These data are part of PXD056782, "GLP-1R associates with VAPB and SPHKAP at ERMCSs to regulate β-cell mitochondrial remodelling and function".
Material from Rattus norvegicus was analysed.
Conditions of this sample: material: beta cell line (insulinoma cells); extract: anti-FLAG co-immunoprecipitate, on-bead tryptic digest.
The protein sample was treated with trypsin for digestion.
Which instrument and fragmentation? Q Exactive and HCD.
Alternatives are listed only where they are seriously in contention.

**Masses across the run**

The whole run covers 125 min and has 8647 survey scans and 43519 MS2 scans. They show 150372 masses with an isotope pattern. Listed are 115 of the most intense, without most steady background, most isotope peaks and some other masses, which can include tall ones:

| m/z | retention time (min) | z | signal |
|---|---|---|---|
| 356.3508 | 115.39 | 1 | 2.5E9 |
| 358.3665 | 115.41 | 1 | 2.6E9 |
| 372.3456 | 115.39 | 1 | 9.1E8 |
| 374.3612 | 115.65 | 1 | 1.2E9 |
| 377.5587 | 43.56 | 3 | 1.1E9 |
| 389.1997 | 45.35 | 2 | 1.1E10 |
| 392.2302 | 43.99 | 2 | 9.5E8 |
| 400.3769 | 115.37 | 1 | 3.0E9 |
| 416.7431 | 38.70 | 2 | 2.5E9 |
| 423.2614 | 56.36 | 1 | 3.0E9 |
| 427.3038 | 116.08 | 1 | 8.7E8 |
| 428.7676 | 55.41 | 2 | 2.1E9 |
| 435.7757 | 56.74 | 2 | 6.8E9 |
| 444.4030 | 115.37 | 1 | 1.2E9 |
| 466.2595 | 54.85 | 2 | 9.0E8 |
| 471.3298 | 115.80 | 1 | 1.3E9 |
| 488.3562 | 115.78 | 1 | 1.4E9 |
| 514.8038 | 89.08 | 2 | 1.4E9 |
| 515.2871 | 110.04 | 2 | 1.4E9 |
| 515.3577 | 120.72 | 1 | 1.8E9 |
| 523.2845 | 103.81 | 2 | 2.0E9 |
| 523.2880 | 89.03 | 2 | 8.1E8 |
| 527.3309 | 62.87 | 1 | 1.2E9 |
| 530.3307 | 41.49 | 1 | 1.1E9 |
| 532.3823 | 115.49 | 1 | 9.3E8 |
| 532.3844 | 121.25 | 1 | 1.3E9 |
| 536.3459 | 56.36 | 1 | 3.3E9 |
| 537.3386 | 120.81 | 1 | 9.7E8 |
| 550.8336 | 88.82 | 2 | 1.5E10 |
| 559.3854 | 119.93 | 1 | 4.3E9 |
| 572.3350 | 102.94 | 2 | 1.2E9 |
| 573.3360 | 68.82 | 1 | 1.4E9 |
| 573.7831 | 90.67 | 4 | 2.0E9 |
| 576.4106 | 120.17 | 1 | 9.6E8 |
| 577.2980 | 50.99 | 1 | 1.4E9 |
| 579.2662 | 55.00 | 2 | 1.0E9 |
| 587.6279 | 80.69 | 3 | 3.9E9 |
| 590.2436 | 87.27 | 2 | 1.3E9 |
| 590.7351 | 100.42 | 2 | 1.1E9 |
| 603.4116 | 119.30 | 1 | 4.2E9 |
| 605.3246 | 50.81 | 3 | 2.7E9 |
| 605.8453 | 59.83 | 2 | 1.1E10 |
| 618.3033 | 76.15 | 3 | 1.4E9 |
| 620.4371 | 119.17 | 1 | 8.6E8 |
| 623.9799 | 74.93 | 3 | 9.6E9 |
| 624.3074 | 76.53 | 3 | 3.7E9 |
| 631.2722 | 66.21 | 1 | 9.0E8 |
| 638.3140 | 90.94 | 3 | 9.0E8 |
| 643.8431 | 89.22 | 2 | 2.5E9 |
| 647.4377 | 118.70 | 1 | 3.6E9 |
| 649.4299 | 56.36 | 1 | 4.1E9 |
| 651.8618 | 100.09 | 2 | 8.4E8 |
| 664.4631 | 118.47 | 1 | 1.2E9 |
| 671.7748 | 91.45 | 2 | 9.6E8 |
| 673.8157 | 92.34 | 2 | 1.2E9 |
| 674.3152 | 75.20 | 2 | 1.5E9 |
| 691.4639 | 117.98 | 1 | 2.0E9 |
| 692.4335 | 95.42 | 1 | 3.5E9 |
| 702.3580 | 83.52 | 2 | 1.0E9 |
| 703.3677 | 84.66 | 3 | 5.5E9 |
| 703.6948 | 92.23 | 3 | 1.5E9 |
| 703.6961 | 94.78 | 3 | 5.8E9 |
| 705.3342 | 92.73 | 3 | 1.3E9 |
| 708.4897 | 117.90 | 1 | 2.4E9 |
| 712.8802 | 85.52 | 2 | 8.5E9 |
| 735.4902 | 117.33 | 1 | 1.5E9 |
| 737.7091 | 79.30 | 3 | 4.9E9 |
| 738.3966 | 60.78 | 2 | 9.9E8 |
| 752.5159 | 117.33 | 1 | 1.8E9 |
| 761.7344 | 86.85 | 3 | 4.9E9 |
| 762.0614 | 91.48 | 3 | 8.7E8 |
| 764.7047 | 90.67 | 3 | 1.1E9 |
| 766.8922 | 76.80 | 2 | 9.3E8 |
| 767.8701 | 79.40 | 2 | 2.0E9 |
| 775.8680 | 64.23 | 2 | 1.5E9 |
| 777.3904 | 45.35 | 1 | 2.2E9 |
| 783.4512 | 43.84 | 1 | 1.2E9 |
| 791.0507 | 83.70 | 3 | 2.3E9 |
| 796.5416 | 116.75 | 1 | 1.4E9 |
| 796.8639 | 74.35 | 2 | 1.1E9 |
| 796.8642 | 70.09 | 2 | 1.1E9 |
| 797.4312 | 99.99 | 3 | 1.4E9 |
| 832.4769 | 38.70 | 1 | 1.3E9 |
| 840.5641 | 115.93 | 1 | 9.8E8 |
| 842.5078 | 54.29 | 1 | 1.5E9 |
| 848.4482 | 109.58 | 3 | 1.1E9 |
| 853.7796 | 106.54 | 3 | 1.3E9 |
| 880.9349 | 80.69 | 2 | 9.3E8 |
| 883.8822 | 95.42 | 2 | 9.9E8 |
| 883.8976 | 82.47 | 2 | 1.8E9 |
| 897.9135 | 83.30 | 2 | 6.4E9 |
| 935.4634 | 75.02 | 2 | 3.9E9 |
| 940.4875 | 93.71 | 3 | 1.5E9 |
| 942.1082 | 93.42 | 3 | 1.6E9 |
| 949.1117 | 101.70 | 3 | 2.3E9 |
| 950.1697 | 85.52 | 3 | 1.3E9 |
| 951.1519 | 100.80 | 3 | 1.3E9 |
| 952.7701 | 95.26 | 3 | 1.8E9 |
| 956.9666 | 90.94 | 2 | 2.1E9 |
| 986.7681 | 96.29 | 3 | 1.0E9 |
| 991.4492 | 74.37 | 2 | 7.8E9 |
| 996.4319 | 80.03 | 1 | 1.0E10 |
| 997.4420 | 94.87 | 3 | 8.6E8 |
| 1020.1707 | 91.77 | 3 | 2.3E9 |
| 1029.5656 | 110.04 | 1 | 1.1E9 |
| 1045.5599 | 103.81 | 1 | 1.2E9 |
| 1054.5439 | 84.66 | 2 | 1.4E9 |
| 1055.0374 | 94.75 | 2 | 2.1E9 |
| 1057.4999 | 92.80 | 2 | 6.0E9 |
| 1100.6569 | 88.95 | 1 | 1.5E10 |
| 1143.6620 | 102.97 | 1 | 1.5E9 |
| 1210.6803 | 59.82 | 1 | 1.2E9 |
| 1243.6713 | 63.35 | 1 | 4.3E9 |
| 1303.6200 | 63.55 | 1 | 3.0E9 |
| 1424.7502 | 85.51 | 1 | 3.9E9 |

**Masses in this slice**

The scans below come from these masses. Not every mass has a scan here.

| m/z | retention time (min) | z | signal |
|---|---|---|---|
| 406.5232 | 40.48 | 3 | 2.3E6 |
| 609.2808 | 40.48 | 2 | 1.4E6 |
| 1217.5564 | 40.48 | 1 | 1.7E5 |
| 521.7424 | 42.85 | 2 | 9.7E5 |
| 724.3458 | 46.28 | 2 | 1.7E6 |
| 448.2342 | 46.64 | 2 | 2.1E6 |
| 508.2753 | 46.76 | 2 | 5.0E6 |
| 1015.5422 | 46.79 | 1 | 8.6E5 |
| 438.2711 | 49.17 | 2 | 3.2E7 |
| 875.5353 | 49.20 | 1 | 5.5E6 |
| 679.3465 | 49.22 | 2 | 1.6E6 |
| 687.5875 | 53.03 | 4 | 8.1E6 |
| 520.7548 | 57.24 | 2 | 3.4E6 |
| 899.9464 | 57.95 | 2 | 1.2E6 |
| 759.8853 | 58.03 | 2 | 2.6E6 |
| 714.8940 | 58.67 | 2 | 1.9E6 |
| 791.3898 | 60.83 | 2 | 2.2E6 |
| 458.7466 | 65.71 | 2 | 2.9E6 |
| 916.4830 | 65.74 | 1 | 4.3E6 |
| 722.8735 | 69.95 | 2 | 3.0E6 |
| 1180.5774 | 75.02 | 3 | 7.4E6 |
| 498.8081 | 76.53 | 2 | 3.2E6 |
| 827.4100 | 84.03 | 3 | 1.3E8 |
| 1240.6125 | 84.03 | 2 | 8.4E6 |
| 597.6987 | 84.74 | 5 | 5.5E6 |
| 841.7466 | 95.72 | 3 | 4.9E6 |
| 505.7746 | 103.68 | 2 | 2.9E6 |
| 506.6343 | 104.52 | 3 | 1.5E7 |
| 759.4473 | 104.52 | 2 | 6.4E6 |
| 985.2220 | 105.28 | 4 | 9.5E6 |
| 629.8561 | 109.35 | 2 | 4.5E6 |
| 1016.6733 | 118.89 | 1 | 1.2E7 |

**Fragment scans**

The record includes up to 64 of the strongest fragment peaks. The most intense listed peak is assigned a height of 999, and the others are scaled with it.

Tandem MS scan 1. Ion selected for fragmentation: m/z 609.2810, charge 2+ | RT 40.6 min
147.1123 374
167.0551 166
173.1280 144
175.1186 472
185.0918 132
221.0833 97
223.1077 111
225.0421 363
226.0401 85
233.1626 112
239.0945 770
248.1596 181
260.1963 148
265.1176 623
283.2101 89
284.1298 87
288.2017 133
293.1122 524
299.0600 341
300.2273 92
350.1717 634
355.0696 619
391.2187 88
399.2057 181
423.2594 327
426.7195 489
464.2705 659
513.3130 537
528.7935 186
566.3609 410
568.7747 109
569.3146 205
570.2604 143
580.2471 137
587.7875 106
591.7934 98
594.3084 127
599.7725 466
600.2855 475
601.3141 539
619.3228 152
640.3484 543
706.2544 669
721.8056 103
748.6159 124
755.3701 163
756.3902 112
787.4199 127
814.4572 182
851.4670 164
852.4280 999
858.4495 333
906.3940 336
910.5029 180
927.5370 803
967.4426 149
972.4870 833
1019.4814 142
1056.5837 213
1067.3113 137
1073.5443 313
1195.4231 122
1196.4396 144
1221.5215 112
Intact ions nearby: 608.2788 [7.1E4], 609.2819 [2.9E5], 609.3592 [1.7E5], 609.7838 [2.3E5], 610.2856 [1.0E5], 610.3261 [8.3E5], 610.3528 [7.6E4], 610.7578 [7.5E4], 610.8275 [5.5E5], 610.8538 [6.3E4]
Top hit: YSDPDAGLSHR
Match confidence: 0.99
Fragment annotation: {"852.4280": "y(8)", "706.2544": "b(7)", "640.3484": "y(6)", "426.7195": "y(8)^2+", "600.2855": "precursor-H2O^2+", "175.1186": "y(1)", "906.3940": "b(9)", "569.3146": "y(5)", "399.2057": "y(3)", "755.3701": "y(7)", "967.4426": "y(9)", "223.1077": "a(2)"}

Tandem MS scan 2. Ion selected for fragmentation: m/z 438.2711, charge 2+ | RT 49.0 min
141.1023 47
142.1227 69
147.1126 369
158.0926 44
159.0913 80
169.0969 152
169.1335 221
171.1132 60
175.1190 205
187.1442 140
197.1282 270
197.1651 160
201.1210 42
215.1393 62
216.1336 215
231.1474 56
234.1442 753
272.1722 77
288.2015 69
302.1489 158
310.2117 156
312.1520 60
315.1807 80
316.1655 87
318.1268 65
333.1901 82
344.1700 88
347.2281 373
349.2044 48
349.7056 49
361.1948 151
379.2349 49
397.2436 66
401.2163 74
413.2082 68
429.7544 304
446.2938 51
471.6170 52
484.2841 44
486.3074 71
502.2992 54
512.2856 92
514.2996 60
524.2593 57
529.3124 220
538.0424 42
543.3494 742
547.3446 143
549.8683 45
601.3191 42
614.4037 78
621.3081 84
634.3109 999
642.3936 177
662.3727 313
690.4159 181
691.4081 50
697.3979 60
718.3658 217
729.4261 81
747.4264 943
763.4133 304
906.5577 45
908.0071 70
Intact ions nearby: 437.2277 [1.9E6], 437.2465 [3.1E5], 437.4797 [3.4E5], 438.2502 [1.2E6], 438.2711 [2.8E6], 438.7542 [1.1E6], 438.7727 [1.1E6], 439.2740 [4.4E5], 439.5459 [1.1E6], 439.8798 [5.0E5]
Top hit: KGFPVLSK
Match confidence: 0.99
Fragment annotation: {"747.4264": "y(7)", "234.1442": "y(2)", "543.3494": "y(5)", "347.2281": "y(3)", "147.1126": "y(1)", "429.7544": "precursor-NH3^2+", "197.1282": "internal PV", "169.1335": "internal PV-CO", "529.3124": "b(5)", "216.1336": "y(2)-H2O", "690.4159": "y(6)", "642.3936": "b(6)", "302.1489": "internal GFP", "310.2117": "internal PVL", "169.0969": "b(2)-NH3", "512.2856": "b(5)-NH3", "316.1655": "b(3)-NH3", "333.1901": "b(3)", "729.4261": "b(7)", "315.1807": "b(3)-H2O", "614.4037": "a(6)", "401.2163": "internal GFPV", "397.2436": "internal PVLS", "215.1393": "y(4)-NH3^2+", "446.2938": "y(4)", "201.1210": "internal LS"}

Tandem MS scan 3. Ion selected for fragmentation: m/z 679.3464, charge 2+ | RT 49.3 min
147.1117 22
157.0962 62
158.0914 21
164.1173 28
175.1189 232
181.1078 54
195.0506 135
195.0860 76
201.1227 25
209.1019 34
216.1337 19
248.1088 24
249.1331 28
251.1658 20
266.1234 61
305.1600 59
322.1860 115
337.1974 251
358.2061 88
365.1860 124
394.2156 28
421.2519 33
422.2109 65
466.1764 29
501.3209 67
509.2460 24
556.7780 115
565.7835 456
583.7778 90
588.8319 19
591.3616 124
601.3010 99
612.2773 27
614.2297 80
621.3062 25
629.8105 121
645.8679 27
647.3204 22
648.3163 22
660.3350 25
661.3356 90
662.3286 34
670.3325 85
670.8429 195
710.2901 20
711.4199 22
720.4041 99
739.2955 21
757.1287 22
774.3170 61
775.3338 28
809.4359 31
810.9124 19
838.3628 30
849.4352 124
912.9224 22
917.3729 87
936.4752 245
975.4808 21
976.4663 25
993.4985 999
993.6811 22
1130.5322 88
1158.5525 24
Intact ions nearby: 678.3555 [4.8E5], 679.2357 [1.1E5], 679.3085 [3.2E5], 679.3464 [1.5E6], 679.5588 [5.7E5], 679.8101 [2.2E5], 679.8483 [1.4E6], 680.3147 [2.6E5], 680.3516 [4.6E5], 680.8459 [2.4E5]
Top hit: VGAHGSEEAVVFR
Match confidence: 0.99
Fragment annotation: {"993.4985": "y(9)", "565.7835": "y(10)^2+", "337.1974": "a(4)", "936.4752": "y(8)", "175.1189": "y(1)", "670.8429": "precursor-NH3^2+", "849.4352": "y(7)", "365.1860": "b(4)", "591.3616": "y(5)", "629.8105": "y(12)^2+", "556.7780": "y(10)-H2O^2+", "322.1860": "y(2)", "601.3010": "y(11)^2+", "720.4041": "y(6)", "670.3325": "precursor-H2O^2+", "195.0860": "internal HG", "422.2109": "b(5)", "157.0962": "b(2)", "266.1234": "internal GAH", "305.1600": "y(2)-NH3", "181.1078": "internal AH-CO", "209.1019": "internal AH", "421.2519": "y(3)", "838.3628": "b(9)", "394.2156": "a(5)", "976.4663": "y(9)-NH3", "621.3062": "y(12)-NH3^2+", "509.2460": "b(6)", "158.0914": "y(1)-NH3", "975.4808": "y(9)-H2O"}

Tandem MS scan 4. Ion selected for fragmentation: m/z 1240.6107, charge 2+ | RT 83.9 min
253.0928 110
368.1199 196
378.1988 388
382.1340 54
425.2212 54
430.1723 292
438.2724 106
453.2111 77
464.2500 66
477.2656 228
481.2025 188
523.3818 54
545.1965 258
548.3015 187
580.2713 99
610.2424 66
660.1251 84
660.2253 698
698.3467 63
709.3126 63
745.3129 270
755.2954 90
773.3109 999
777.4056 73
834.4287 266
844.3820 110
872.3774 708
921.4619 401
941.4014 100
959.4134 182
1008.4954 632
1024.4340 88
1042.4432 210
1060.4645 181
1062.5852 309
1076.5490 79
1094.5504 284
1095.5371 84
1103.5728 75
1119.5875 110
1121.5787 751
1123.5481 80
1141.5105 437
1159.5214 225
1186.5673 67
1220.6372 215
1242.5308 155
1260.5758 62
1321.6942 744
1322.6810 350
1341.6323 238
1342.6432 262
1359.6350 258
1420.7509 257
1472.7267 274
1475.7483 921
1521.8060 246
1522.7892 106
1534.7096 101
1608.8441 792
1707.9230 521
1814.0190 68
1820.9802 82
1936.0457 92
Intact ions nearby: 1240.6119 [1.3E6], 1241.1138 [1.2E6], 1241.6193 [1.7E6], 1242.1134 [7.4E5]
Top hit: YEHDDIVSTVTVLSSGTQAVSGSK
Match confidence: 0.99
Fragment annotation: {"773.3109": "b(6)", "1608.8441": "y(17)", "1121.5787": "y(12)", "1321.6942": "y(14)", "872.3774": "b(7)", "660.2253": "b(5)", "1008.4954": "y(11)", "1707.9230": "y(18)", "1141.5105": "b(10)-H2O", "921.4619": "y(10)", "378.1988": "y(4)", "430.1723": "b(3)", "1094.5504": "y(22)^2+", "1472.7267": "b(13)", "745.3129": "a(6)", "834.4287": "y(9)", "1342.6432": "b(12)-H2O M+1", "545.1965": "b(4)", "1359.6350": "b(12)", "1420.7509": "y(15)", "1521.8060": "y(16)", "1341.6323": "b(12)-H2O", "477.2656": "y(5)", "1159.5214": "b(10)", "1220.6372": "y(13)", "1042.4432": "b(9)-H2O", "368.1199": "internal HDD", "481.2025": "internal HDDI", "548.3015": "y(6)", "959.4134": "b(8)", "1060.4645": "b(9)", "253.0928": "internal HD", "844.3820": "a(7)", "941.4014": "b(8)-H2O", "1936.0457": "y(20)", "755.2954": "b(6)-H2O", "1095.5371": "b(21)^2+", "1820.9802": "y(19)", "1103.5728": "y(12)-H2O", "777.4056": "y(8)", "1260.5758": "b(11)", "382.1340": "internal EHD"}

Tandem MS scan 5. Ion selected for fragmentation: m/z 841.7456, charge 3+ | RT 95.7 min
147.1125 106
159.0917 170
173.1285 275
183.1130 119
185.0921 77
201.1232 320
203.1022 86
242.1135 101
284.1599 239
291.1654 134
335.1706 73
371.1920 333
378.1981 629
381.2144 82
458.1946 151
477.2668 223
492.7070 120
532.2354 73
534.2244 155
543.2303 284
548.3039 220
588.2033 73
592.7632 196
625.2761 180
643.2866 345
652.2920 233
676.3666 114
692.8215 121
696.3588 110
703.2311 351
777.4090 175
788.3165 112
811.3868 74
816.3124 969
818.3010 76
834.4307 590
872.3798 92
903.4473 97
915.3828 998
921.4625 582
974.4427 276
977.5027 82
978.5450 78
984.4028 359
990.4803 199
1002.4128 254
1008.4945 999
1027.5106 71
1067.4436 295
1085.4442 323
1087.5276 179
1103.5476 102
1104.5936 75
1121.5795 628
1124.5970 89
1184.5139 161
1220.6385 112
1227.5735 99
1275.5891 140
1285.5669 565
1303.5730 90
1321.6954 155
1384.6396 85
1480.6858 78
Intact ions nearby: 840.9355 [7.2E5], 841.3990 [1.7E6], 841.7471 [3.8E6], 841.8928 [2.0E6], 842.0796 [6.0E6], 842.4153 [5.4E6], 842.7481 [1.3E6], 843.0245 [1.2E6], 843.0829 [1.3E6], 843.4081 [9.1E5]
Compared with scan 4, the neutral mass is about 43.01 Da heavier. Recurring here: that scan's y(6), y(8), y(9), y(10), y(11), y(12), y(13) and y(14). Shifted by that mass: scan 4's b(4) to 588.2033, b(5) to 703.2311, b(6) to 816.3124, b(7) to 915.3828, b(8) to 1002.4128.
Top hit: [Carbamyl]-YEHDDIVSTVTVLSSGTQAVSGSK
Match confidence: 0.65
Fragment annotation: {"1008.4945": "y(11)", "915.3828": "b(7)", "816.3124": "b(6)", "378.1981": "y(4)", "1121.5795": "y(12)", "834.4307": "y(9)", "921.4625": "y(10)", "1285.5669": "b(11)-H2O", "984.4028": "b(8)-H2O", "703.2311": "b(5)", "643.2866": "b(11)-H2O^2+", "1085.4442": "b(9)-H2O", "201.1232": "internal TV", "543.2303": "b(9)-H2O^2+", "173.1285": "internal TV-CO", "1002.4128": "b(8)", "652.2920": "b(11)^2+", "477.2668": "y(5)", "548.3039": "y(6)", "990.4803": "y(11)-H2O", "592.7632": "b(10)-H2O^2+", "777.4090": "y(8)", "1184.5139": "b(10)-H2O", "1321.6954": "y(14)", "458.1946": "b(7)^2+", "1275.5891": "a(11)", "291.1654": "y(3)", "692.8215": "b(12)-H2O^2+", "492.7070": "b(8)-H2O^2+", "183.1130": "internal TV-H2O", "676.3666": "y(7)", "788.3165": "a(6)", "1220.6385": "y(13)", "147.1125": "y(1)", "903.4473": "y(10)-H2O", "1303.5730": "b(11)", "1384.6396": "b(12)-H2O", "588.2033": "b(4)"}

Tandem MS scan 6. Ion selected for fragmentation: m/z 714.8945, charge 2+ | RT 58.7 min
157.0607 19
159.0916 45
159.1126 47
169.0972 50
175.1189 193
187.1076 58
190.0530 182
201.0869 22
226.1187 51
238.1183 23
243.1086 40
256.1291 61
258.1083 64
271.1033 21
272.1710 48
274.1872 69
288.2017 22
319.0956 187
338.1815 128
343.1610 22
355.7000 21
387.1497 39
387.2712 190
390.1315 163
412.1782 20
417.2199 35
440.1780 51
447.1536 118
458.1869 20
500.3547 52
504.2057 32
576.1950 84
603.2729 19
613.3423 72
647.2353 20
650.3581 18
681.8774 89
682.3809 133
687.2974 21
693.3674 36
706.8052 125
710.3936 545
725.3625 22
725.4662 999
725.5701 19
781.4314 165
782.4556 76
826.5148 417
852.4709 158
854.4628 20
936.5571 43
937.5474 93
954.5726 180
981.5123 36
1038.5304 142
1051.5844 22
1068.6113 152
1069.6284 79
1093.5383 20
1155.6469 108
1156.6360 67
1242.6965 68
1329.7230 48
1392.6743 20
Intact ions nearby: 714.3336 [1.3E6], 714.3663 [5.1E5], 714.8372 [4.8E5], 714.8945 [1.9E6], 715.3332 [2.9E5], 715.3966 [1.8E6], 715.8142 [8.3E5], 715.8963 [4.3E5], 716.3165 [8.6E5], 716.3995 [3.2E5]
Top hit: VSSSNQTPQILVR
Match confidence: 0.99
Fragment annotation: {"725.4662": "y(6)", "826.5148": "y(7)", "175.1189": "y(1)", "387.2712": "y(3)", "954.5726": "y(8)", "1068.6113": "y(9)", "1155.6469": "y(10)", "937.5474": "y(8)-NH3", "274.1872": "y(2)", "256.1291": "b(3)-H2O", "187.1076": "b(2)", "500.3547": "y(4)", "226.1187": "internal PQ", "169.0972": "b(2)-H2O", "1329.7230": "y(12)", "159.1126": "a(2)", "936.5571": "y(8)-H2O", "243.1086": "internal NQ", "1051.5844": "y(9)-NH3", "343.1610": "b(4)-H2O", "687.2974": "b(7)-NH3", "458.1869": "b(5)-NH3", "603.2729": "b(6)"}

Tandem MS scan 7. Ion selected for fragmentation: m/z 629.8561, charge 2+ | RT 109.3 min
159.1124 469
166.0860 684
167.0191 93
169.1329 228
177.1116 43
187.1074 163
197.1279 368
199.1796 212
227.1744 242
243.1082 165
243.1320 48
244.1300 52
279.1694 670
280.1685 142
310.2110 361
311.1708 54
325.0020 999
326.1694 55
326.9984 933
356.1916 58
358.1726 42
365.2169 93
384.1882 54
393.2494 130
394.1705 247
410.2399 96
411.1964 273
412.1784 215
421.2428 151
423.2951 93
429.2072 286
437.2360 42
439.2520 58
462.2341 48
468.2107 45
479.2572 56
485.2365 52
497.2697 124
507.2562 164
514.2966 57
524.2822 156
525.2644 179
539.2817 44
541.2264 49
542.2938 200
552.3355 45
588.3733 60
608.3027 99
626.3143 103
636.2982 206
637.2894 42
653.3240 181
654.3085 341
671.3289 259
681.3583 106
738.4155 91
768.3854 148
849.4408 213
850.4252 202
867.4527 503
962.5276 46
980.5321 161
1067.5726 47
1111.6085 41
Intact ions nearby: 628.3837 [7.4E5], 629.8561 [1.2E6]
Top hit: SVGNAIEPVILF
Match confidence: 0.99
Fragment annotation: {"166.0860": "y(1)", "279.1694": "y(2)", "867.4527": "b(9)", "159.1124": "a(2)", "197.1279": "internal PV", "310.2110": "internal PVI", "654.3085": "b(7)-NH3", "429.2072": "b(5)", "411.1964": "b(5)-H2O", "671.3289": "b(7)", "227.1744": "internal IL", "169.1329": "internal PV-CO", "412.1784": "b(5)-NH3", "849.4408": "b(9)-H2O", "199.1796": "internal IL-CO", "850.4252": "b(9)-NH3", "542.2938": "b(6)", "653.3240": "b(7)-H2O", "525.2644": "b(6)-NH3", "243.1082": "internal GNA", "187.1074": "b(2)", "980.5321": "b(10)", "524.2822": "b(6)-H2O", "768.3854": "b(8)", "423.2951": "internal PVIL", "588.3733": "y(5)", "356.1916": "internal GNAI", "439.2520": "internal IEPV", "514.2966": "a(6)", "326.1694": "internal EPV", "244.1300": "b(3)", "243.1320": "internal IE", "962.5276": "b(10)-H2O", "358.1726": "b(4)"}

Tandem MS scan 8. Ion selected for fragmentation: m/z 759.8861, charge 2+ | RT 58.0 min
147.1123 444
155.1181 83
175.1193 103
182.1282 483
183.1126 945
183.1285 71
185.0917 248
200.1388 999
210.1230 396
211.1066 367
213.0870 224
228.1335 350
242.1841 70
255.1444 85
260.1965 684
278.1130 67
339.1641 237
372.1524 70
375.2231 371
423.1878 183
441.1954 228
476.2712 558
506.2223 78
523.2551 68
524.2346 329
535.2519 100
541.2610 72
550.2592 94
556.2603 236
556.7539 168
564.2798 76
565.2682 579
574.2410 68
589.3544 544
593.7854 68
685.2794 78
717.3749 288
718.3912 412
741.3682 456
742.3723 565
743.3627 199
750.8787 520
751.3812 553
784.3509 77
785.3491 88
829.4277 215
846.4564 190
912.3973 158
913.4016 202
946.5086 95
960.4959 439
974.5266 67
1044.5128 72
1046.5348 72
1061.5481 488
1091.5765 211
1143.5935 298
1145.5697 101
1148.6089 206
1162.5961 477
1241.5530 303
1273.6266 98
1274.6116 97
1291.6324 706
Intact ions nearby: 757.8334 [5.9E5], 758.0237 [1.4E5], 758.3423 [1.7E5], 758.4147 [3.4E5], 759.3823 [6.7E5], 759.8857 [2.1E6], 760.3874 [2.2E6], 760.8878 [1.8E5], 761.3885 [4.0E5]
Top hit: QVETTNQELTDLK
Match confidence: 0.99
Fragment annotation: {"200.1388": "a(2)", "1291.6324": "y(11)", "260.1965": "y(2)", "476.2712": "y(4)", "751.3812": "precursor-H2O^2+ M+1", "589.3544": "y(5)", "750.8787": "precursor-H2O^2+", "1061.5481": "y(9)", "1162.5961": "y(10)", "147.1123": "y(1)", "960.4959": "y(8)", "718.3912": "y(6)", "210.1230": "b(2)-H2O", "375.2231": "y(3)", "211.1066": "b(2)-NH3", "228.1335": "b(2)", "1241.5530": "b(11)-H2O", "339.1641": "b(3)-H2O", "441.1954": "b(4)-NH3", "829.4277": "y(7)-NH3", "846.4564": "y(7)", "912.3973": "b(8)-H2O", "1145.5697": "y(10)-NH3", "1273.6266": "y(11)-H2O", "1274.6116": "y(11)-NH3", "784.3509": "b(7)-NH3", "1044.5128": "y(9)-NH3", "541.2610": "b(5)-H2O", "242.1841": "y(2)-H2O", "372.1524": "internal NQE"}

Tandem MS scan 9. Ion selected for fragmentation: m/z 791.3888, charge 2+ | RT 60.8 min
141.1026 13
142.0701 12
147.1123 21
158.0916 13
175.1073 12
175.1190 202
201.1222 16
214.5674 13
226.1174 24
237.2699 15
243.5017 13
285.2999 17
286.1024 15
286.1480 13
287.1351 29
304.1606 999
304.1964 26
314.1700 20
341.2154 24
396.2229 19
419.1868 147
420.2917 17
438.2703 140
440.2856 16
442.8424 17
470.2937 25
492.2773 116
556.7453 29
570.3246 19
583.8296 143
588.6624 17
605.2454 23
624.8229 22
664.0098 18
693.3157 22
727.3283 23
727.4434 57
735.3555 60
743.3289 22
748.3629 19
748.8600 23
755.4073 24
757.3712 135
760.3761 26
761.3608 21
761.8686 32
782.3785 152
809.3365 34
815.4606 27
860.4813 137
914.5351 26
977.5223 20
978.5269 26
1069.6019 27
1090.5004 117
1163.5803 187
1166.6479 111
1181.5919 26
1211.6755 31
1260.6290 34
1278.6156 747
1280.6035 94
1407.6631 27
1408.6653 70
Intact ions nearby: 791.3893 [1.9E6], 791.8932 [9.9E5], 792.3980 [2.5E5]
Top hit: KILDSVGIEADDER, carrying a sodium ion in place of a proton (+21.982 Da) at an undetermined site
Match confidence: 0.40
Fragment annotation: {"304.1606": "y(2)", "1278.6156": "b(12)", "175.1190": "y(1)", "1163.5803": "b(11)", "782.3785": "precursor-H2O^2+", "419.1868": "y(3)", "1090.5004": "y(10)", "492.2773": "b(4)", "1260.6290": "b(12)-H2O", "287.1351": "y(2)-NH3", "1407.6631": "b(13)", "727.3283": "y(13)^2+", "605.2454": "y(5)", "314.1700": "internal IEA", "977.5223": "b(9)", "158.0916": "y(1)-NH3", "286.1480": "y(2)-H2O"}

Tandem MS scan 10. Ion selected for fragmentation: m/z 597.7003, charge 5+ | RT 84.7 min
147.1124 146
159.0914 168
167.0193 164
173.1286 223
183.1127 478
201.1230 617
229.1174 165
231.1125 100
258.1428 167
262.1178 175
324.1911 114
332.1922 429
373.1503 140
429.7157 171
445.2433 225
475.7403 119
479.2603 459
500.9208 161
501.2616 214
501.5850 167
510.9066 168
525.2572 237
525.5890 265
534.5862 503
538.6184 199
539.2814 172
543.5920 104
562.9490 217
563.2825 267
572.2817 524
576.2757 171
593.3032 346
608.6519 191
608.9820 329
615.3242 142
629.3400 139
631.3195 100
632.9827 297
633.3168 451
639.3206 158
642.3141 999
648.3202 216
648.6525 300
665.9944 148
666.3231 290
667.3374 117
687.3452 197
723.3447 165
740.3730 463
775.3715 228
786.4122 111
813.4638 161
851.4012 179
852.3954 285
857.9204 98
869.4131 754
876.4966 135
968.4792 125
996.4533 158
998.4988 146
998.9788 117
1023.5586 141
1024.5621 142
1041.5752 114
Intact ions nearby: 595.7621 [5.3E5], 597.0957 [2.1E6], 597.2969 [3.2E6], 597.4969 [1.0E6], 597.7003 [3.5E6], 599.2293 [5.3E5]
Top hit: EVLADRPLFPHVLCHNCAVEFNFGQK selected as M+1
Match confidence: 0.90
Fragment annotation: {"869.4131": "y(7)", "201.1230": "a(2)", "740.3730": "y(6)", "479.2603": "y(4)", "332.1922": "y(3)", "593.3032": "y(5)", "851.4012": "y(7)-H2O", "576.2757": "y(5)-NH3", "258.1428": "y(2)-NH3", "723.3447": "y(6)-NH3", "229.1174": "b(2)", "147.1124": "y(1)", "1024.5621": "b(9)-H2O M+1", "1023.5586": "b(9)-H2O", "629.3400": "b(11)-H2O^2+", "876.4966": "b(8)-H2O", "968.4792": "y(8)", "475.7403": "y(8)-H2O^2+", "667.3374": "b(6)-NH3", "1041.5752": "b(9)", "324.1911": "b(3)-H2O"}

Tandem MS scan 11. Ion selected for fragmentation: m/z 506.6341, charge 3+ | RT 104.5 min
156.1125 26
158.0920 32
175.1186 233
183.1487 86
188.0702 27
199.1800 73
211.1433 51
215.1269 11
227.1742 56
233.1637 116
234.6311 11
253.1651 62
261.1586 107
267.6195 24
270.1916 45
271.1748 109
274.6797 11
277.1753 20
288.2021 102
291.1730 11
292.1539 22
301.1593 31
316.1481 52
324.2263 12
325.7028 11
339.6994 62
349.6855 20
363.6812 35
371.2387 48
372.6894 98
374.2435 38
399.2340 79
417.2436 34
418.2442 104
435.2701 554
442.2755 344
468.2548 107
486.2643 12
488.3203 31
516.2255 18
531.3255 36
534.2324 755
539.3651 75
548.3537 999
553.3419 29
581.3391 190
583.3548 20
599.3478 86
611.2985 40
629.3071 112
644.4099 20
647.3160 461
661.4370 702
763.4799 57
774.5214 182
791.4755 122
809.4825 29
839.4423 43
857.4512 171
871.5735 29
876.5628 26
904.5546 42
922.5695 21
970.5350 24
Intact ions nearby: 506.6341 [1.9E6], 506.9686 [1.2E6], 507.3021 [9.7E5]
Top hit: LREC[Dioxidation]LPLIIFLR
Match confidence: 0.90
Fragment annotation: {"548.3537": "y(4)", "534.2324": "b(4)", "661.4370": "y(5)", "435.2701": "y(3)", "647.3160": "b(5)", "175.1186": "y(1)", "774.5214": "y(6)", "857.4512": "b(7)", "233.1637": "internal IF-CO", "629.3071": "b(5)-H2O", "271.1748": "y(2)-NH3", "261.1586": "internal IF", "418.2442": "y(3)-NH3", "288.2021": "y(2)", "372.6894": "b(6)^2+", "183.1487": "internal LP-CO", "399.2340": "b(3)", "199.1800": "internal LI-CO", "253.1651": "b(2)-NH3", "227.1742": "internal LI", "211.1433": "internal LP", "371.2387": "a(3)", "270.1916": "b(2)", "839.4423": "b(7)-H2O", "374.2435": "internal IIF", "531.3255": "y(4)-NH3", "363.6812": "b(6)-H2O^2+", "158.0920": "y(1)-NH3", "871.5735": "y(7)", "267.6195": "b(4)^2+", "970.5350": "b(8)", "644.4099": "y(5)-NH3", "516.2255": "b(4)-H2O", "324.2263": "internal LPL", "274.6797": "y(4)^2+"}

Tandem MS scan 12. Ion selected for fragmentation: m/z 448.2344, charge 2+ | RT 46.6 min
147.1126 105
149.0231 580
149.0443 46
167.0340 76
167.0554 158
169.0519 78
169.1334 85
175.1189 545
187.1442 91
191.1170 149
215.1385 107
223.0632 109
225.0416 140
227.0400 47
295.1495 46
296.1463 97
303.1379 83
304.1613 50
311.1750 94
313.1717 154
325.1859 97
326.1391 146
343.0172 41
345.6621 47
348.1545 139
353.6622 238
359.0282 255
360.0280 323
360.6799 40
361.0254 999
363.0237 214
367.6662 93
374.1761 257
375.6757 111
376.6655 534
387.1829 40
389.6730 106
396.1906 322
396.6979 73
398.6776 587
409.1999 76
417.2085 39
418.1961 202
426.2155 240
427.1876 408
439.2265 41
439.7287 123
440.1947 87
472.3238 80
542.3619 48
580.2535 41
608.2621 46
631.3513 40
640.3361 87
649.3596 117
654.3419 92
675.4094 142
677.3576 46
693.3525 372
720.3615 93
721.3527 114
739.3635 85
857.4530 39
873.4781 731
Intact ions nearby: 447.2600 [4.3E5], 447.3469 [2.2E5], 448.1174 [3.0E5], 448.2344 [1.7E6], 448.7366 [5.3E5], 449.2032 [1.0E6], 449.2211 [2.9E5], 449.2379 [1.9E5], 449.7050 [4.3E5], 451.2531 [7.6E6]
Top hit: unknown

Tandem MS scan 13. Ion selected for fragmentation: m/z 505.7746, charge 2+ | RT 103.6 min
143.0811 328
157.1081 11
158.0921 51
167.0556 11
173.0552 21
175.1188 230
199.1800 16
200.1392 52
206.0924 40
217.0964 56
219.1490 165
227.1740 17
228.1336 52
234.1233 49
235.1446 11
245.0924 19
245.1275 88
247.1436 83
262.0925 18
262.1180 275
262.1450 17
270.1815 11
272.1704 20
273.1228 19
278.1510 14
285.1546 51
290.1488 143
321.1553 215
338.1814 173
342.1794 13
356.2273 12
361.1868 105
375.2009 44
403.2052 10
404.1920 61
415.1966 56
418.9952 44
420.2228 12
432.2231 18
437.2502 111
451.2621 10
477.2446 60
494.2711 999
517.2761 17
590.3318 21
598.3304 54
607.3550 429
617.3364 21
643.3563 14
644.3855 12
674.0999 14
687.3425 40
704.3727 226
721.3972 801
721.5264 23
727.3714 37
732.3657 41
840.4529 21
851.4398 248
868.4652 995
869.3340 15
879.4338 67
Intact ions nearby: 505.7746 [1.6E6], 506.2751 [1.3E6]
Top hit: [Carbamyl]-VFNLGVYR
Match confidence: 0.90
Fragment annotation: {"494.2711": "y(4)", "868.4652": "y(7)", "721.3972": "y(6)", "607.3550": "y(5)", "143.0811": "b(1)", "262.1180": "internal FN", "851.4398": "y(7)-NH3", "175.1188": "y(1)", "704.3727": "y(6)-NH3", "321.1553": "y(2)-NH3", "338.1814": "y(2)", "290.1488": "b(2)", "437.2502": "y(3)", "404.1920": "b(3)", "477.2446": "y(4)-NH3", "228.1336": "internal NL", "200.1392": "internal NL-CO", "285.1546": "internal NLG", "158.0921": "y(1)-NH3", "234.1233": "internal FN-CO", "375.2009": "internal FNL", "590.3318": "y(5)-NH3", "432.2231": "internal FNLG", "517.2761": "b(4)", "420.2228": "y(3)-NH3", "270.1815": "internal LGV", "157.1081": "y(1)-H2O"}

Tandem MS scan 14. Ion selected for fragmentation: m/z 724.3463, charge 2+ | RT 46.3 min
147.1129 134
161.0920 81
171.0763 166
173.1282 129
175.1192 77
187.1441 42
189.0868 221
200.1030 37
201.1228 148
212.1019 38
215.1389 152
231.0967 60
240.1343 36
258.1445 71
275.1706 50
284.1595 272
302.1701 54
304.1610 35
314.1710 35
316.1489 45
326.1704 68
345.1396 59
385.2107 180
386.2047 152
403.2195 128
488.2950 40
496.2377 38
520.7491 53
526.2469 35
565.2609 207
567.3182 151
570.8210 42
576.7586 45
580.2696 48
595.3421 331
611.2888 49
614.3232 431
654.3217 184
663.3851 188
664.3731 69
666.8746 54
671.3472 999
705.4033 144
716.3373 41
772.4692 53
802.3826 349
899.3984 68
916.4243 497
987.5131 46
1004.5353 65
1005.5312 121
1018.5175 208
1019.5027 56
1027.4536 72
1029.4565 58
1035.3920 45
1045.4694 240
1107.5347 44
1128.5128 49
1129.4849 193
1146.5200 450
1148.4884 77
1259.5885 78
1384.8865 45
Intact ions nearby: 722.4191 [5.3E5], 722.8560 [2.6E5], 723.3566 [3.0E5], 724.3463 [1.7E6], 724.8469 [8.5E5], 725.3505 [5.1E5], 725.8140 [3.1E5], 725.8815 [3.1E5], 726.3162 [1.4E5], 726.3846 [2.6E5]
Top hit: STLTENMGPNQQK
Match confidence: 0.99
Fragment annotation: {"671.3472": "y(6)", "916.4243": "y(8)", "1146.5200": "y(10)", "614.3232": "y(5)", "802.3826": "y(7)", "284.1595": "b(3)-H2O", "1045.4694": "b(10)", "189.0868": "b(2)", "1129.4849": "y(10)-NH3", "654.3217": "y(6)-NH3", "385.2107": "b(4)-H2O", "171.0763": "b(2)-H2O", "386.2047": "y(3)-NH3", "215.1389": "internal TL", "147.1129": "y(1)", "403.2195": "b(4)", "161.0920": "a(2)", "1259.5885": "y(11)", "1027.4536": "b(10)-H2O", "258.1445": "y(2)-NH3", "899.3984": "y(8)-NH3", "231.0967": "internal TE", "345.1396": "internal TEN", "302.1701": "b(3)", "275.1706": "y(2)", "1128.5128": "y(10)-H2O", "187.1441": "internal TL-CO", "212.1019": "internal PN"}

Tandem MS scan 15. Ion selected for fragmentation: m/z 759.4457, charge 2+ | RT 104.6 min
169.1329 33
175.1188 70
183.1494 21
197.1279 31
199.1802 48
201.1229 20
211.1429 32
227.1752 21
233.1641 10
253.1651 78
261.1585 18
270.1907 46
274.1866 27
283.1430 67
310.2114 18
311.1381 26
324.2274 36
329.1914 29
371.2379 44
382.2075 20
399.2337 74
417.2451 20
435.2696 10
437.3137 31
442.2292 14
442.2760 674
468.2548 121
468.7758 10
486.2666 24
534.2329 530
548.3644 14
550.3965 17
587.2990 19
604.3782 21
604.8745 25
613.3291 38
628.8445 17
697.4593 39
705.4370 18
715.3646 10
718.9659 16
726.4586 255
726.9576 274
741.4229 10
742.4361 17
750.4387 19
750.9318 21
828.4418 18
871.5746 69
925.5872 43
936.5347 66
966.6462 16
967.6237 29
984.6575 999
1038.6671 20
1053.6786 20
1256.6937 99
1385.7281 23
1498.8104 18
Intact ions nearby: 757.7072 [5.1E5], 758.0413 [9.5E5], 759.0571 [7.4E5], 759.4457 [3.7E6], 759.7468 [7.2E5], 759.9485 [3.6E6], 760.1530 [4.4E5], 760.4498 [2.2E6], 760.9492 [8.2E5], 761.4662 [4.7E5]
Same neutral mass as scan 11, in a different charge state and at about the same time. Recurring here: scan 11's b(2), b(3), b(4), y(1), y(3) and y(7).
Top hit: LREC[Dioxidation]LPLIIFLR
Match confidence: 0.90
Fragment annotation: {"984.6575": "y(8)", "534.2329": "b(4)", "253.1651": "b(2)-NH3", "399.2337": "b(3)", "175.1188": "y(1)", "871.5746": "y(7)", "199.1802": "internal LI-CO", "270.1907": "b(2)", "371.2379": "a(3)", "697.4593": "internal PLIIFL", "324.2274": "internal LPL", "211.1429": "internal LP", "437.3137": "internal LPLI", "967.6237": "y(8)-NH3", "750.9318": "precursor-NH3^2+", "227.1752": "internal LI", "183.1494": "internal LP-CO", "382.2075": "b(3)-NH3", "750.4387": "precursor-H2O^2+", "261.1585": "internal IF", "435.2696": "y(3)", "233.1641": "internal IF-CO"}

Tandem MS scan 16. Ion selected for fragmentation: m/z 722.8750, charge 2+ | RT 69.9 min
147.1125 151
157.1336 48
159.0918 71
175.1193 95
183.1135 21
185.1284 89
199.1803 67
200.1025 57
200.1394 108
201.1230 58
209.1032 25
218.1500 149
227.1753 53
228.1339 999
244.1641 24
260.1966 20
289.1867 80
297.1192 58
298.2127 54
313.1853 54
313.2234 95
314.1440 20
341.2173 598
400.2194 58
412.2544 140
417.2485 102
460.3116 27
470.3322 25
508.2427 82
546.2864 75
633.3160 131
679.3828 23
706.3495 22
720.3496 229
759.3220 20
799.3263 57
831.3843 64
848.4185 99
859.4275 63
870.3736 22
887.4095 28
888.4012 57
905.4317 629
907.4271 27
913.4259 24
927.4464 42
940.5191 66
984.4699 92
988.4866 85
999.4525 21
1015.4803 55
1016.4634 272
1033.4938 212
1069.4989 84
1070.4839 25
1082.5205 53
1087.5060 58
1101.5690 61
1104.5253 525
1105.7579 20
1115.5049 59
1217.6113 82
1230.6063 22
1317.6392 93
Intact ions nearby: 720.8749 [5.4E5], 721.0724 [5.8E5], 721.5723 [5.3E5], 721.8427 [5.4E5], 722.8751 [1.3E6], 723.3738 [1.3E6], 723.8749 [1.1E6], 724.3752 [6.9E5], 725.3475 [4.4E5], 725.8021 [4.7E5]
Top hit: [Carbamyl]-ALLAQGQSSEQAAK
Match confidence: 0.90
Fragment annotation: {"228.1339": "b(2)", "905.4317": "y(9)", "341.2173": "b(3)", "1104.5253": "y(11)", "1016.4634": "y(10)-NH3", "720.3496": "y(7)", "1033.4938": "y(10)", "147.1125": "y(1)", "218.1500": "y(2)", "412.2544": "b(4)", "633.3160": "y(6)", "200.1394": "a(2)", "417.2485": "y(4)", "848.4185": "y(8)", "313.2234": "a(3)", "185.1284": "internal LA", "508.2427": "y(10)-H2O^2+", "1217.6113": "y(12)", "289.1867": "y(3)", "546.2864": "y(5)", "199.1803": "internal LL-CO", "831.3843": "y(8)-NH3", "201.1230": "y(2)-NH3", "1087.5060": "y(11)-NH3", "400.2194": "y(4)-NH3", "200.1025": "internal AQ", "888.4012": "y(9)-NH3", "1015.4803": "y(10)-H2O", "298.2127": "internal LLA", "313.1853": "internal LAQ", "227.1753": "internal LL", "157.1336": "internal LA-CO", "314.1440": "internal QGQ"}

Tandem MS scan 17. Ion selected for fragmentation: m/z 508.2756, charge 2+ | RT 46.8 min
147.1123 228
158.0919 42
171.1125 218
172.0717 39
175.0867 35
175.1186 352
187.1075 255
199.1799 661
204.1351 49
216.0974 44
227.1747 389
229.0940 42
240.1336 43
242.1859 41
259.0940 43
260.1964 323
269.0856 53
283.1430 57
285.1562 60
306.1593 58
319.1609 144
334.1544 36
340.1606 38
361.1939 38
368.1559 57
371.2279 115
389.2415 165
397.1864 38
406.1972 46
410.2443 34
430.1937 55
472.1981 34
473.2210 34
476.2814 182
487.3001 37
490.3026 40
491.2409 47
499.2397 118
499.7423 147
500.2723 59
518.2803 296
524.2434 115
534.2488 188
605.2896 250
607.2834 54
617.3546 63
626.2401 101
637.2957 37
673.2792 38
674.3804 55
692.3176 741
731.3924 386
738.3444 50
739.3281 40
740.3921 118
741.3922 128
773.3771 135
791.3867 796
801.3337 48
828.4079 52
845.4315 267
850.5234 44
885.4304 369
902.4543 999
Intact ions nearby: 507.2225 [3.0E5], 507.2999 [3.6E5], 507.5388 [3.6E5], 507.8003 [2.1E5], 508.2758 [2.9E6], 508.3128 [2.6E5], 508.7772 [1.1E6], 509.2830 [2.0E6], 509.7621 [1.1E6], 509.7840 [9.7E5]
Top hit: IGNGGVEEIK
Match confidence: 0.99
Fragment annotation: {"902.4543": "y(9)", "731.3924": "y(7)", "885.4304": "y(9)-NH3", "260.1964": "y(2)", "518.2803": "y(4)", "845.4315": "y(8)", "147.1123": "y(1)", "171.1125": "b(2)", "389.2415": "y(3)", "371.2279": "y(3)-H2O", "617.3546": "y(5)", "285.1562": "b(3)", "500.2723": "y(4)-H2O", "828.4079": "y(8)-NH3", "738.3444": "b(8)-H2O", "229.0940": "internal GNG", "242.1859": "y(2)-H2O", "739.3281": "b(8)-NH3"}

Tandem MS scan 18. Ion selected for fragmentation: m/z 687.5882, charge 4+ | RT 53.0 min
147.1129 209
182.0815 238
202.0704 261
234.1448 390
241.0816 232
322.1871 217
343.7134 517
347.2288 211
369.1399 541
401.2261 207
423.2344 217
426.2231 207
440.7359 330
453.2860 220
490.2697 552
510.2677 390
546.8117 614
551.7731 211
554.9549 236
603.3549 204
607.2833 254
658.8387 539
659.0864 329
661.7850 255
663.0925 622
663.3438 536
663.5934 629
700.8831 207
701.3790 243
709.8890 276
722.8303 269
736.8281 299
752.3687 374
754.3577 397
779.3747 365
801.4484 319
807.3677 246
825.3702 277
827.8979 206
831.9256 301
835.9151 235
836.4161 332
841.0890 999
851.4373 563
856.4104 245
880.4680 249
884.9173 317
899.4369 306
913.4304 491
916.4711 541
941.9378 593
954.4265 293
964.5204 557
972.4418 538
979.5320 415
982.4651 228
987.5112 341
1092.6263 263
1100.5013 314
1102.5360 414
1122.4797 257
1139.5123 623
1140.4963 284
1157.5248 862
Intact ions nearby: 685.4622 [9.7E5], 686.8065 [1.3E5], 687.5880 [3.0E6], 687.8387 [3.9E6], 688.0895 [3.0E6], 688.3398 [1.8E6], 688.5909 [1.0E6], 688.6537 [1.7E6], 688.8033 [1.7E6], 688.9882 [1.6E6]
Top hit: KPARPNSEVLLS[Phospho]GSEDADDPNKLSK
Match confidence: 0.55
Not ruled out: KPARPNSEVLLSGS[Phospho]EDADDPNKLSK - 0.40
Localization is not certain.
Fragment annotation for the leading candidate: {"663.5934": "precursor-H3PO4^4+ M+2", "1139.5123": "y(21)-NH3^2+", "663.0925": "precursor-H3PO4^4+", "546.8117": "b(10)^2+", "490.2697": "b(9)^2+", "916.4711": "y(8)", "663.3438": "precursor-H3PO4^4+ M+1", "343.7134": "y(6)^2+", "979.5320": "b(9)", "1102.5360": "y(10)", "234.1448": "y(2)", "779.3747": "y(15)-H3PO4^2+", "987.5112": "y(9)", "836.4161": "y(16)-H3PO4^2+ M+1", "440.7359": "b(8)^2+", "801.4484": "y(7)", "831.9256": "b(16)-H3PO4^2+", "709.8890": "b(14)-H3PO4^2+", "722.8303": "y(14)-H3PO4^2+", "1092.6263": "b(10)", "607.2833": "y(11)-H2O^2+", "880.4680": "b(8)", "835.9151": "y(16)-H3PO4^2+", "982.4651": "b(19)-H3PO4^2+", "551.7731": "y(10)^2+", "347.2288": "y(3)", "147.1129": "y(1)", "401.2261": "y(7)^2+", "603.3549": "b(11)^2+"}

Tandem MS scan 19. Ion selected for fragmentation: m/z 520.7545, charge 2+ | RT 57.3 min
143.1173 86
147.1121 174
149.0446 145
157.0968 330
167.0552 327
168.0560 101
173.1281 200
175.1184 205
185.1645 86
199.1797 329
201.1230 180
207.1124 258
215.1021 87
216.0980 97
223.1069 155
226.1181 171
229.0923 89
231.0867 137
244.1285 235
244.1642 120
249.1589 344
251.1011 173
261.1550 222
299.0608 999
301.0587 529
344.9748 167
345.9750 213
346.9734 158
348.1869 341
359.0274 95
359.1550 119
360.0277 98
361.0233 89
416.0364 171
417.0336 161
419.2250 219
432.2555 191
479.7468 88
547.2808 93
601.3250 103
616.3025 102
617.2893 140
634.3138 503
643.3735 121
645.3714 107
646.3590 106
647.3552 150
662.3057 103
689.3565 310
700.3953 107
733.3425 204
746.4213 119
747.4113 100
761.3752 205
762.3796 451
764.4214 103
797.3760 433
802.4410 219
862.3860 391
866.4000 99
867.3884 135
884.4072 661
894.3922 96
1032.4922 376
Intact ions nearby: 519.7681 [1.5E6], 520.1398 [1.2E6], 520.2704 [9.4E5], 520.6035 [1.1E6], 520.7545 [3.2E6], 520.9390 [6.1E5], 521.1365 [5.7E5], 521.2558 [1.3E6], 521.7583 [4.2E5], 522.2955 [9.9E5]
Top hit: [Carbamyl]-LSYNTASNK
Match confidence: 0.90
Fragment annotation: {"884.4072": "y(8)", "634.3138": "y(6)", "797.3760": "y(7)", "348.1869": "y(3)", "157.0968": "b(1)", "244.1285": "b(2)", "261.1550": "y(2)", "419.2250": "y(4)", "147.1121": "y(1)", "226.1181": "b(2)-H2O", "617.2893": "y(6)-NH3", "867.3884": "y(8)-NH3", "616.3025": "y(6)-H2O", "866.4000": "y(8)-H2O", "894.3922": "b(8)"}

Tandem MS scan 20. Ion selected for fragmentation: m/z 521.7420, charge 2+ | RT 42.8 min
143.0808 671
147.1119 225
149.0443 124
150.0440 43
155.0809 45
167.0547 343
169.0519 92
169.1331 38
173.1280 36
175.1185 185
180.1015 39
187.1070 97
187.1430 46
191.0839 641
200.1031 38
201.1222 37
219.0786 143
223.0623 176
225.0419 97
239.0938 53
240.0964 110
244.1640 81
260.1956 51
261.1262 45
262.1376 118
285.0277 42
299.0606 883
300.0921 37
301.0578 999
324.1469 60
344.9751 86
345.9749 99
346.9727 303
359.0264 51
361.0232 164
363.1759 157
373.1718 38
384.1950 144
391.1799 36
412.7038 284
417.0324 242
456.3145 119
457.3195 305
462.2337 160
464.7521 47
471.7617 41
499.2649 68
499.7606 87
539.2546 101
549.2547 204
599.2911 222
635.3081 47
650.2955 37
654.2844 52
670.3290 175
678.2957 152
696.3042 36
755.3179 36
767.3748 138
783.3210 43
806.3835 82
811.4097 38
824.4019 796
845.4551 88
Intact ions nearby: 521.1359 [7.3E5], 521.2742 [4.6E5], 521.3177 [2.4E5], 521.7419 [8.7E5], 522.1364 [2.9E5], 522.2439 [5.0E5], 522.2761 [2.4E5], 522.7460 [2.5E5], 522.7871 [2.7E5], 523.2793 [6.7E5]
Top hit: SMGPAHWEK
Match confidence: 0.99
Fragment annotation: {"824.4019": "y(7)", "191.0839": "a(2)", "412.7038": "y(7)^2+", "147.1119": "y(1)", "599.2911": "y(4)", "670.3290": "y(5)", "462.2337": "y(3)", "363.1759": "internal GPAH", "384.1950": "y(6)^2+", "219.0786": "b(2)", "767.3748": "y(6)", "806.3835": "y(7)-H2O"}

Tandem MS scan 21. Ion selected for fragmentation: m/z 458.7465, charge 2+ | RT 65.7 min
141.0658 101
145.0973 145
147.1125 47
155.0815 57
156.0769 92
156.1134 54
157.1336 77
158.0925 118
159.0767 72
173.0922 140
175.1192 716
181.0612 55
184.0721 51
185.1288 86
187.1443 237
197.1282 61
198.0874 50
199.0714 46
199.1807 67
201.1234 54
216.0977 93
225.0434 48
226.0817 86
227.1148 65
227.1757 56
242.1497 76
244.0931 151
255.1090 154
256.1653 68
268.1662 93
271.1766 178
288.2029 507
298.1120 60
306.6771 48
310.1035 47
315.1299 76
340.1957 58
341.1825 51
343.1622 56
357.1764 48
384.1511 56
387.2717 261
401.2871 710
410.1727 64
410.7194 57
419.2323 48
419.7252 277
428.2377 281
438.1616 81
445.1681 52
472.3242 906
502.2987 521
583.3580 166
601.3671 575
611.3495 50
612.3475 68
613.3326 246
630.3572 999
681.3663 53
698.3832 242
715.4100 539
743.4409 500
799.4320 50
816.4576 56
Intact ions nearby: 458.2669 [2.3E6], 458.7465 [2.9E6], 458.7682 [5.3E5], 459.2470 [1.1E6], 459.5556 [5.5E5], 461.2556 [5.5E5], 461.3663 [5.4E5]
Top hit: [Carbamyl]-GTNEALLR
Match confidence: 0.90
Fragment annotation: {"472.3242": "y(4)", "175.1192": "y(1)", "401.2871": "y(3)", "601.3671": "y(5)", "715.4100": "y(6)", "288.2029": "y(2)", "698.3832": "y(6)-NH3", "271.1766": "y(2)-NH3", "583.3580": "y(5)-H2O", "244.0931": "internal NE", "158.0925": "y(1)-NH3", "216.0977": "internal TN", "226.0817": "internal NE-H2O", "185.1288": "internal AL", "157.1336": "internal AL-CO", "315.1299": "internal NEA", "199.1807": "internal LL-CO", "298.1120": "b(3)-H2O", "227.1757": "internal LL", "816.4576": "y(7)", "445.1681": "b(4)", "184.0721": "b(2)-H2O", "198.0874": "internal TN-H2O", "799.4320": "y(7)-NH3"}

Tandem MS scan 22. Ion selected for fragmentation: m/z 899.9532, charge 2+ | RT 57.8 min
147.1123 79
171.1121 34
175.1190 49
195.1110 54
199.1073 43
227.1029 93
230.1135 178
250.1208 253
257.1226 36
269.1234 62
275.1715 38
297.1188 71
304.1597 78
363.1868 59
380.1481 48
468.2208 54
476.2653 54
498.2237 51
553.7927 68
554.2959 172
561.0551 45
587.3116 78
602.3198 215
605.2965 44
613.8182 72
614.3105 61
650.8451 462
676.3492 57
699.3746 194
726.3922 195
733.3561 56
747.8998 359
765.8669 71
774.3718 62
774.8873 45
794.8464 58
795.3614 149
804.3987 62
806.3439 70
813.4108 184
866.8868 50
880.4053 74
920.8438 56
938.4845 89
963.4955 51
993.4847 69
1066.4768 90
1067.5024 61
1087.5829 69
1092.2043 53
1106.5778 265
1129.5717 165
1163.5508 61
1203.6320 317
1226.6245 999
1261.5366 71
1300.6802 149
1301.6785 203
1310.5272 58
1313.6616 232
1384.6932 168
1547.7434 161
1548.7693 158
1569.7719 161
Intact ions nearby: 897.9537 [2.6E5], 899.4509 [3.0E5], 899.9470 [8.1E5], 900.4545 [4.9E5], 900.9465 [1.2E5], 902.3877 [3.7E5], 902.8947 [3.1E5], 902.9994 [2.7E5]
Top hit: SSEPPPPPPVPEPTNAGK selected as M+1
Match confidence: 0.98
Fragment annotation: {"650.8451": "y(13)^2+", "747.8998": "y(15)^2+", "1203.6320": "y(12)", "1106.5778": "y(11)", "602.3198": "y(12)^2+", "1301.6785": "y(13) M+1", "699.3746": "y(14)^2+", "813.4108": "y(8)", "554.2959": "y(11)^2+ M+1", "1300.6802": "y(13)", "147.1123": "y(1)", "587.3116": "y(6)", "553.7927": "y(11)^2+", "498.2237": "b(5)", "275.1715": "y(3)"}

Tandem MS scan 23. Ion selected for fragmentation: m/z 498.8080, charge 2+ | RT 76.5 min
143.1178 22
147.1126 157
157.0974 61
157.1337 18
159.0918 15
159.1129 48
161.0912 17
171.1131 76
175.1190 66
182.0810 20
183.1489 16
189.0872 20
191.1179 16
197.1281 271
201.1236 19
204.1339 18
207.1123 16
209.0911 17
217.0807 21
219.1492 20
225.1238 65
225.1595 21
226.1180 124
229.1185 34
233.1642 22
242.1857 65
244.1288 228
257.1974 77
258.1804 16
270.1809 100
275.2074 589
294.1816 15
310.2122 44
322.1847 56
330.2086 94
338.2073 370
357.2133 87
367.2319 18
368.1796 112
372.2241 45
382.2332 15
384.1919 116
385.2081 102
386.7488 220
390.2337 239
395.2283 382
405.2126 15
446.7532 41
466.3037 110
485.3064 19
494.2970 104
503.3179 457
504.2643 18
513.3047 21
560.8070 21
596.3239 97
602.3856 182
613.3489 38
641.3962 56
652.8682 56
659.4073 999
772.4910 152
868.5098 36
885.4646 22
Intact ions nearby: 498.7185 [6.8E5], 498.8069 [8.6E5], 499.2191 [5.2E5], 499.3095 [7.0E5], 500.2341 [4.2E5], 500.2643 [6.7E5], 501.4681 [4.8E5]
Top hit: [Gln->pyro-Glu]-QILGVIDKK
Match confidence: 0.99
Fragment annotation: {"659.4073": "y(6)", "275.2074": "y(2)", "503.3179": "y(4)", "395.2283": "b(4)", "338.2073": "b(3)", "197.1281": "a(2)", "390.2337": "y(3)", "244.1288": "internal DK", "386.7488": "y(7)^2+", "602.3856": "y(5)", "147.1126": "y(1)", "772.4910": "y(7)", "466.3037": "a(5)", "494.2970": "b(5)", "385.2081": "internal GVID", "270.1809": "internal LGV", "330.2086": "y(6)^2+", "357.2133": "internal IDK", "257.1974": "y(2)-H2O", "171.1131": "internal LG", "225.1238": "b(2)", "157.0974": "internal GV", "641.3962": "y(6)-H2O", "372.2241": "y(3)-H2O", "310.2122": "a(3)", "229.1185": "internal ID", "143.1178": "internal LG-CO", "485.3064": "y(4)-H2O", "201.1236": "internal ID-CO", "367.2319": "a(4)", "258.1804": "y(2)-NH3", "207.1123": "b(2)-H2O"}

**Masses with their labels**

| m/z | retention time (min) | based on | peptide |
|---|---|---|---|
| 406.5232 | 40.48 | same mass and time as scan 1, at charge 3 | YSDPDAGLSHR |
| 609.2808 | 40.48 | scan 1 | YSDPDAGLSHR |
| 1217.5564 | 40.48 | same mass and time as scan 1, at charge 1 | YSDPDAGLSHR |
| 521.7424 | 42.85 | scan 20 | SMGPAHWEK |
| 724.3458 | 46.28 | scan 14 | STLTENMGPNQQK |
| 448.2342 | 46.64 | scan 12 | unlabelled |
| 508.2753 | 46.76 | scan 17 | IGNGGVEEIK |
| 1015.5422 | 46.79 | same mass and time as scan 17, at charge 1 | IGNGGVEEIK |
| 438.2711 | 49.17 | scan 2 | KGFPVLSK |
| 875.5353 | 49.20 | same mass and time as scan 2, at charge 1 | KGFPVLSK |
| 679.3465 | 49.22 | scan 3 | VGAHGSEEAVVFR |
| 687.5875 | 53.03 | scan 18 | KPARPNSEVLLS[Phospho]GSEDADDPNKLSK (site uncertain) |
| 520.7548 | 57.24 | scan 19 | [Carbamyl]-LSYNTASNK |
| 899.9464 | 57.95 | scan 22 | SSEPPPPPPVPEPTNAGK selected as M+1 |
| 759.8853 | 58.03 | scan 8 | QVETTNQELTDLK |
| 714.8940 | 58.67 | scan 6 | VSSSNQTPQILVR |
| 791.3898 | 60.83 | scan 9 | KILDSVGIEADDER and a sodium ion in place of a proton (+21.982 Da), position not fixed by the fragments (only a guess) |
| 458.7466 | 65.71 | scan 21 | [Carbamyl]-GTNEALLR |
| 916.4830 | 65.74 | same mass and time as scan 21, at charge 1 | [Carbamyl]-GTNEALLR |
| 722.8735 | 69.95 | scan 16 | [Carbamyl]-ALLAQGQSSEQAAK |
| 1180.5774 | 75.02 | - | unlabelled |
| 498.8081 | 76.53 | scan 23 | [Gln->pyro-Glu]-QILGVIDKK |
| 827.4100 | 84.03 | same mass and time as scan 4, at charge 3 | YEHDDIVSTVTVLSSGTQAVSGSK |
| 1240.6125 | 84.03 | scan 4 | YEHDDIVSTVTVLSSGTQAVSGSK |
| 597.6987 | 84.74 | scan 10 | EVLADRPLFPHVLCHNCAVEFNFGQK selected as M+1 |
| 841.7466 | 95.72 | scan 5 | [Carbamyl]-YEHDDIVSTVTVLSSGTQAVSGSK (uncertain) |
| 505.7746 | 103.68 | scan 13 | [Carbamyl]-VFNLGVYR |
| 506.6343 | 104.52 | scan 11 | LREC[Dioxidation]LPLIIFLR |
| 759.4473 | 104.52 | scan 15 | LREC[Dioxidation]LPLIIFLR |
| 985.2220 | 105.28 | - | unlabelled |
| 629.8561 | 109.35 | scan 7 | SVGNAIEPVILF |
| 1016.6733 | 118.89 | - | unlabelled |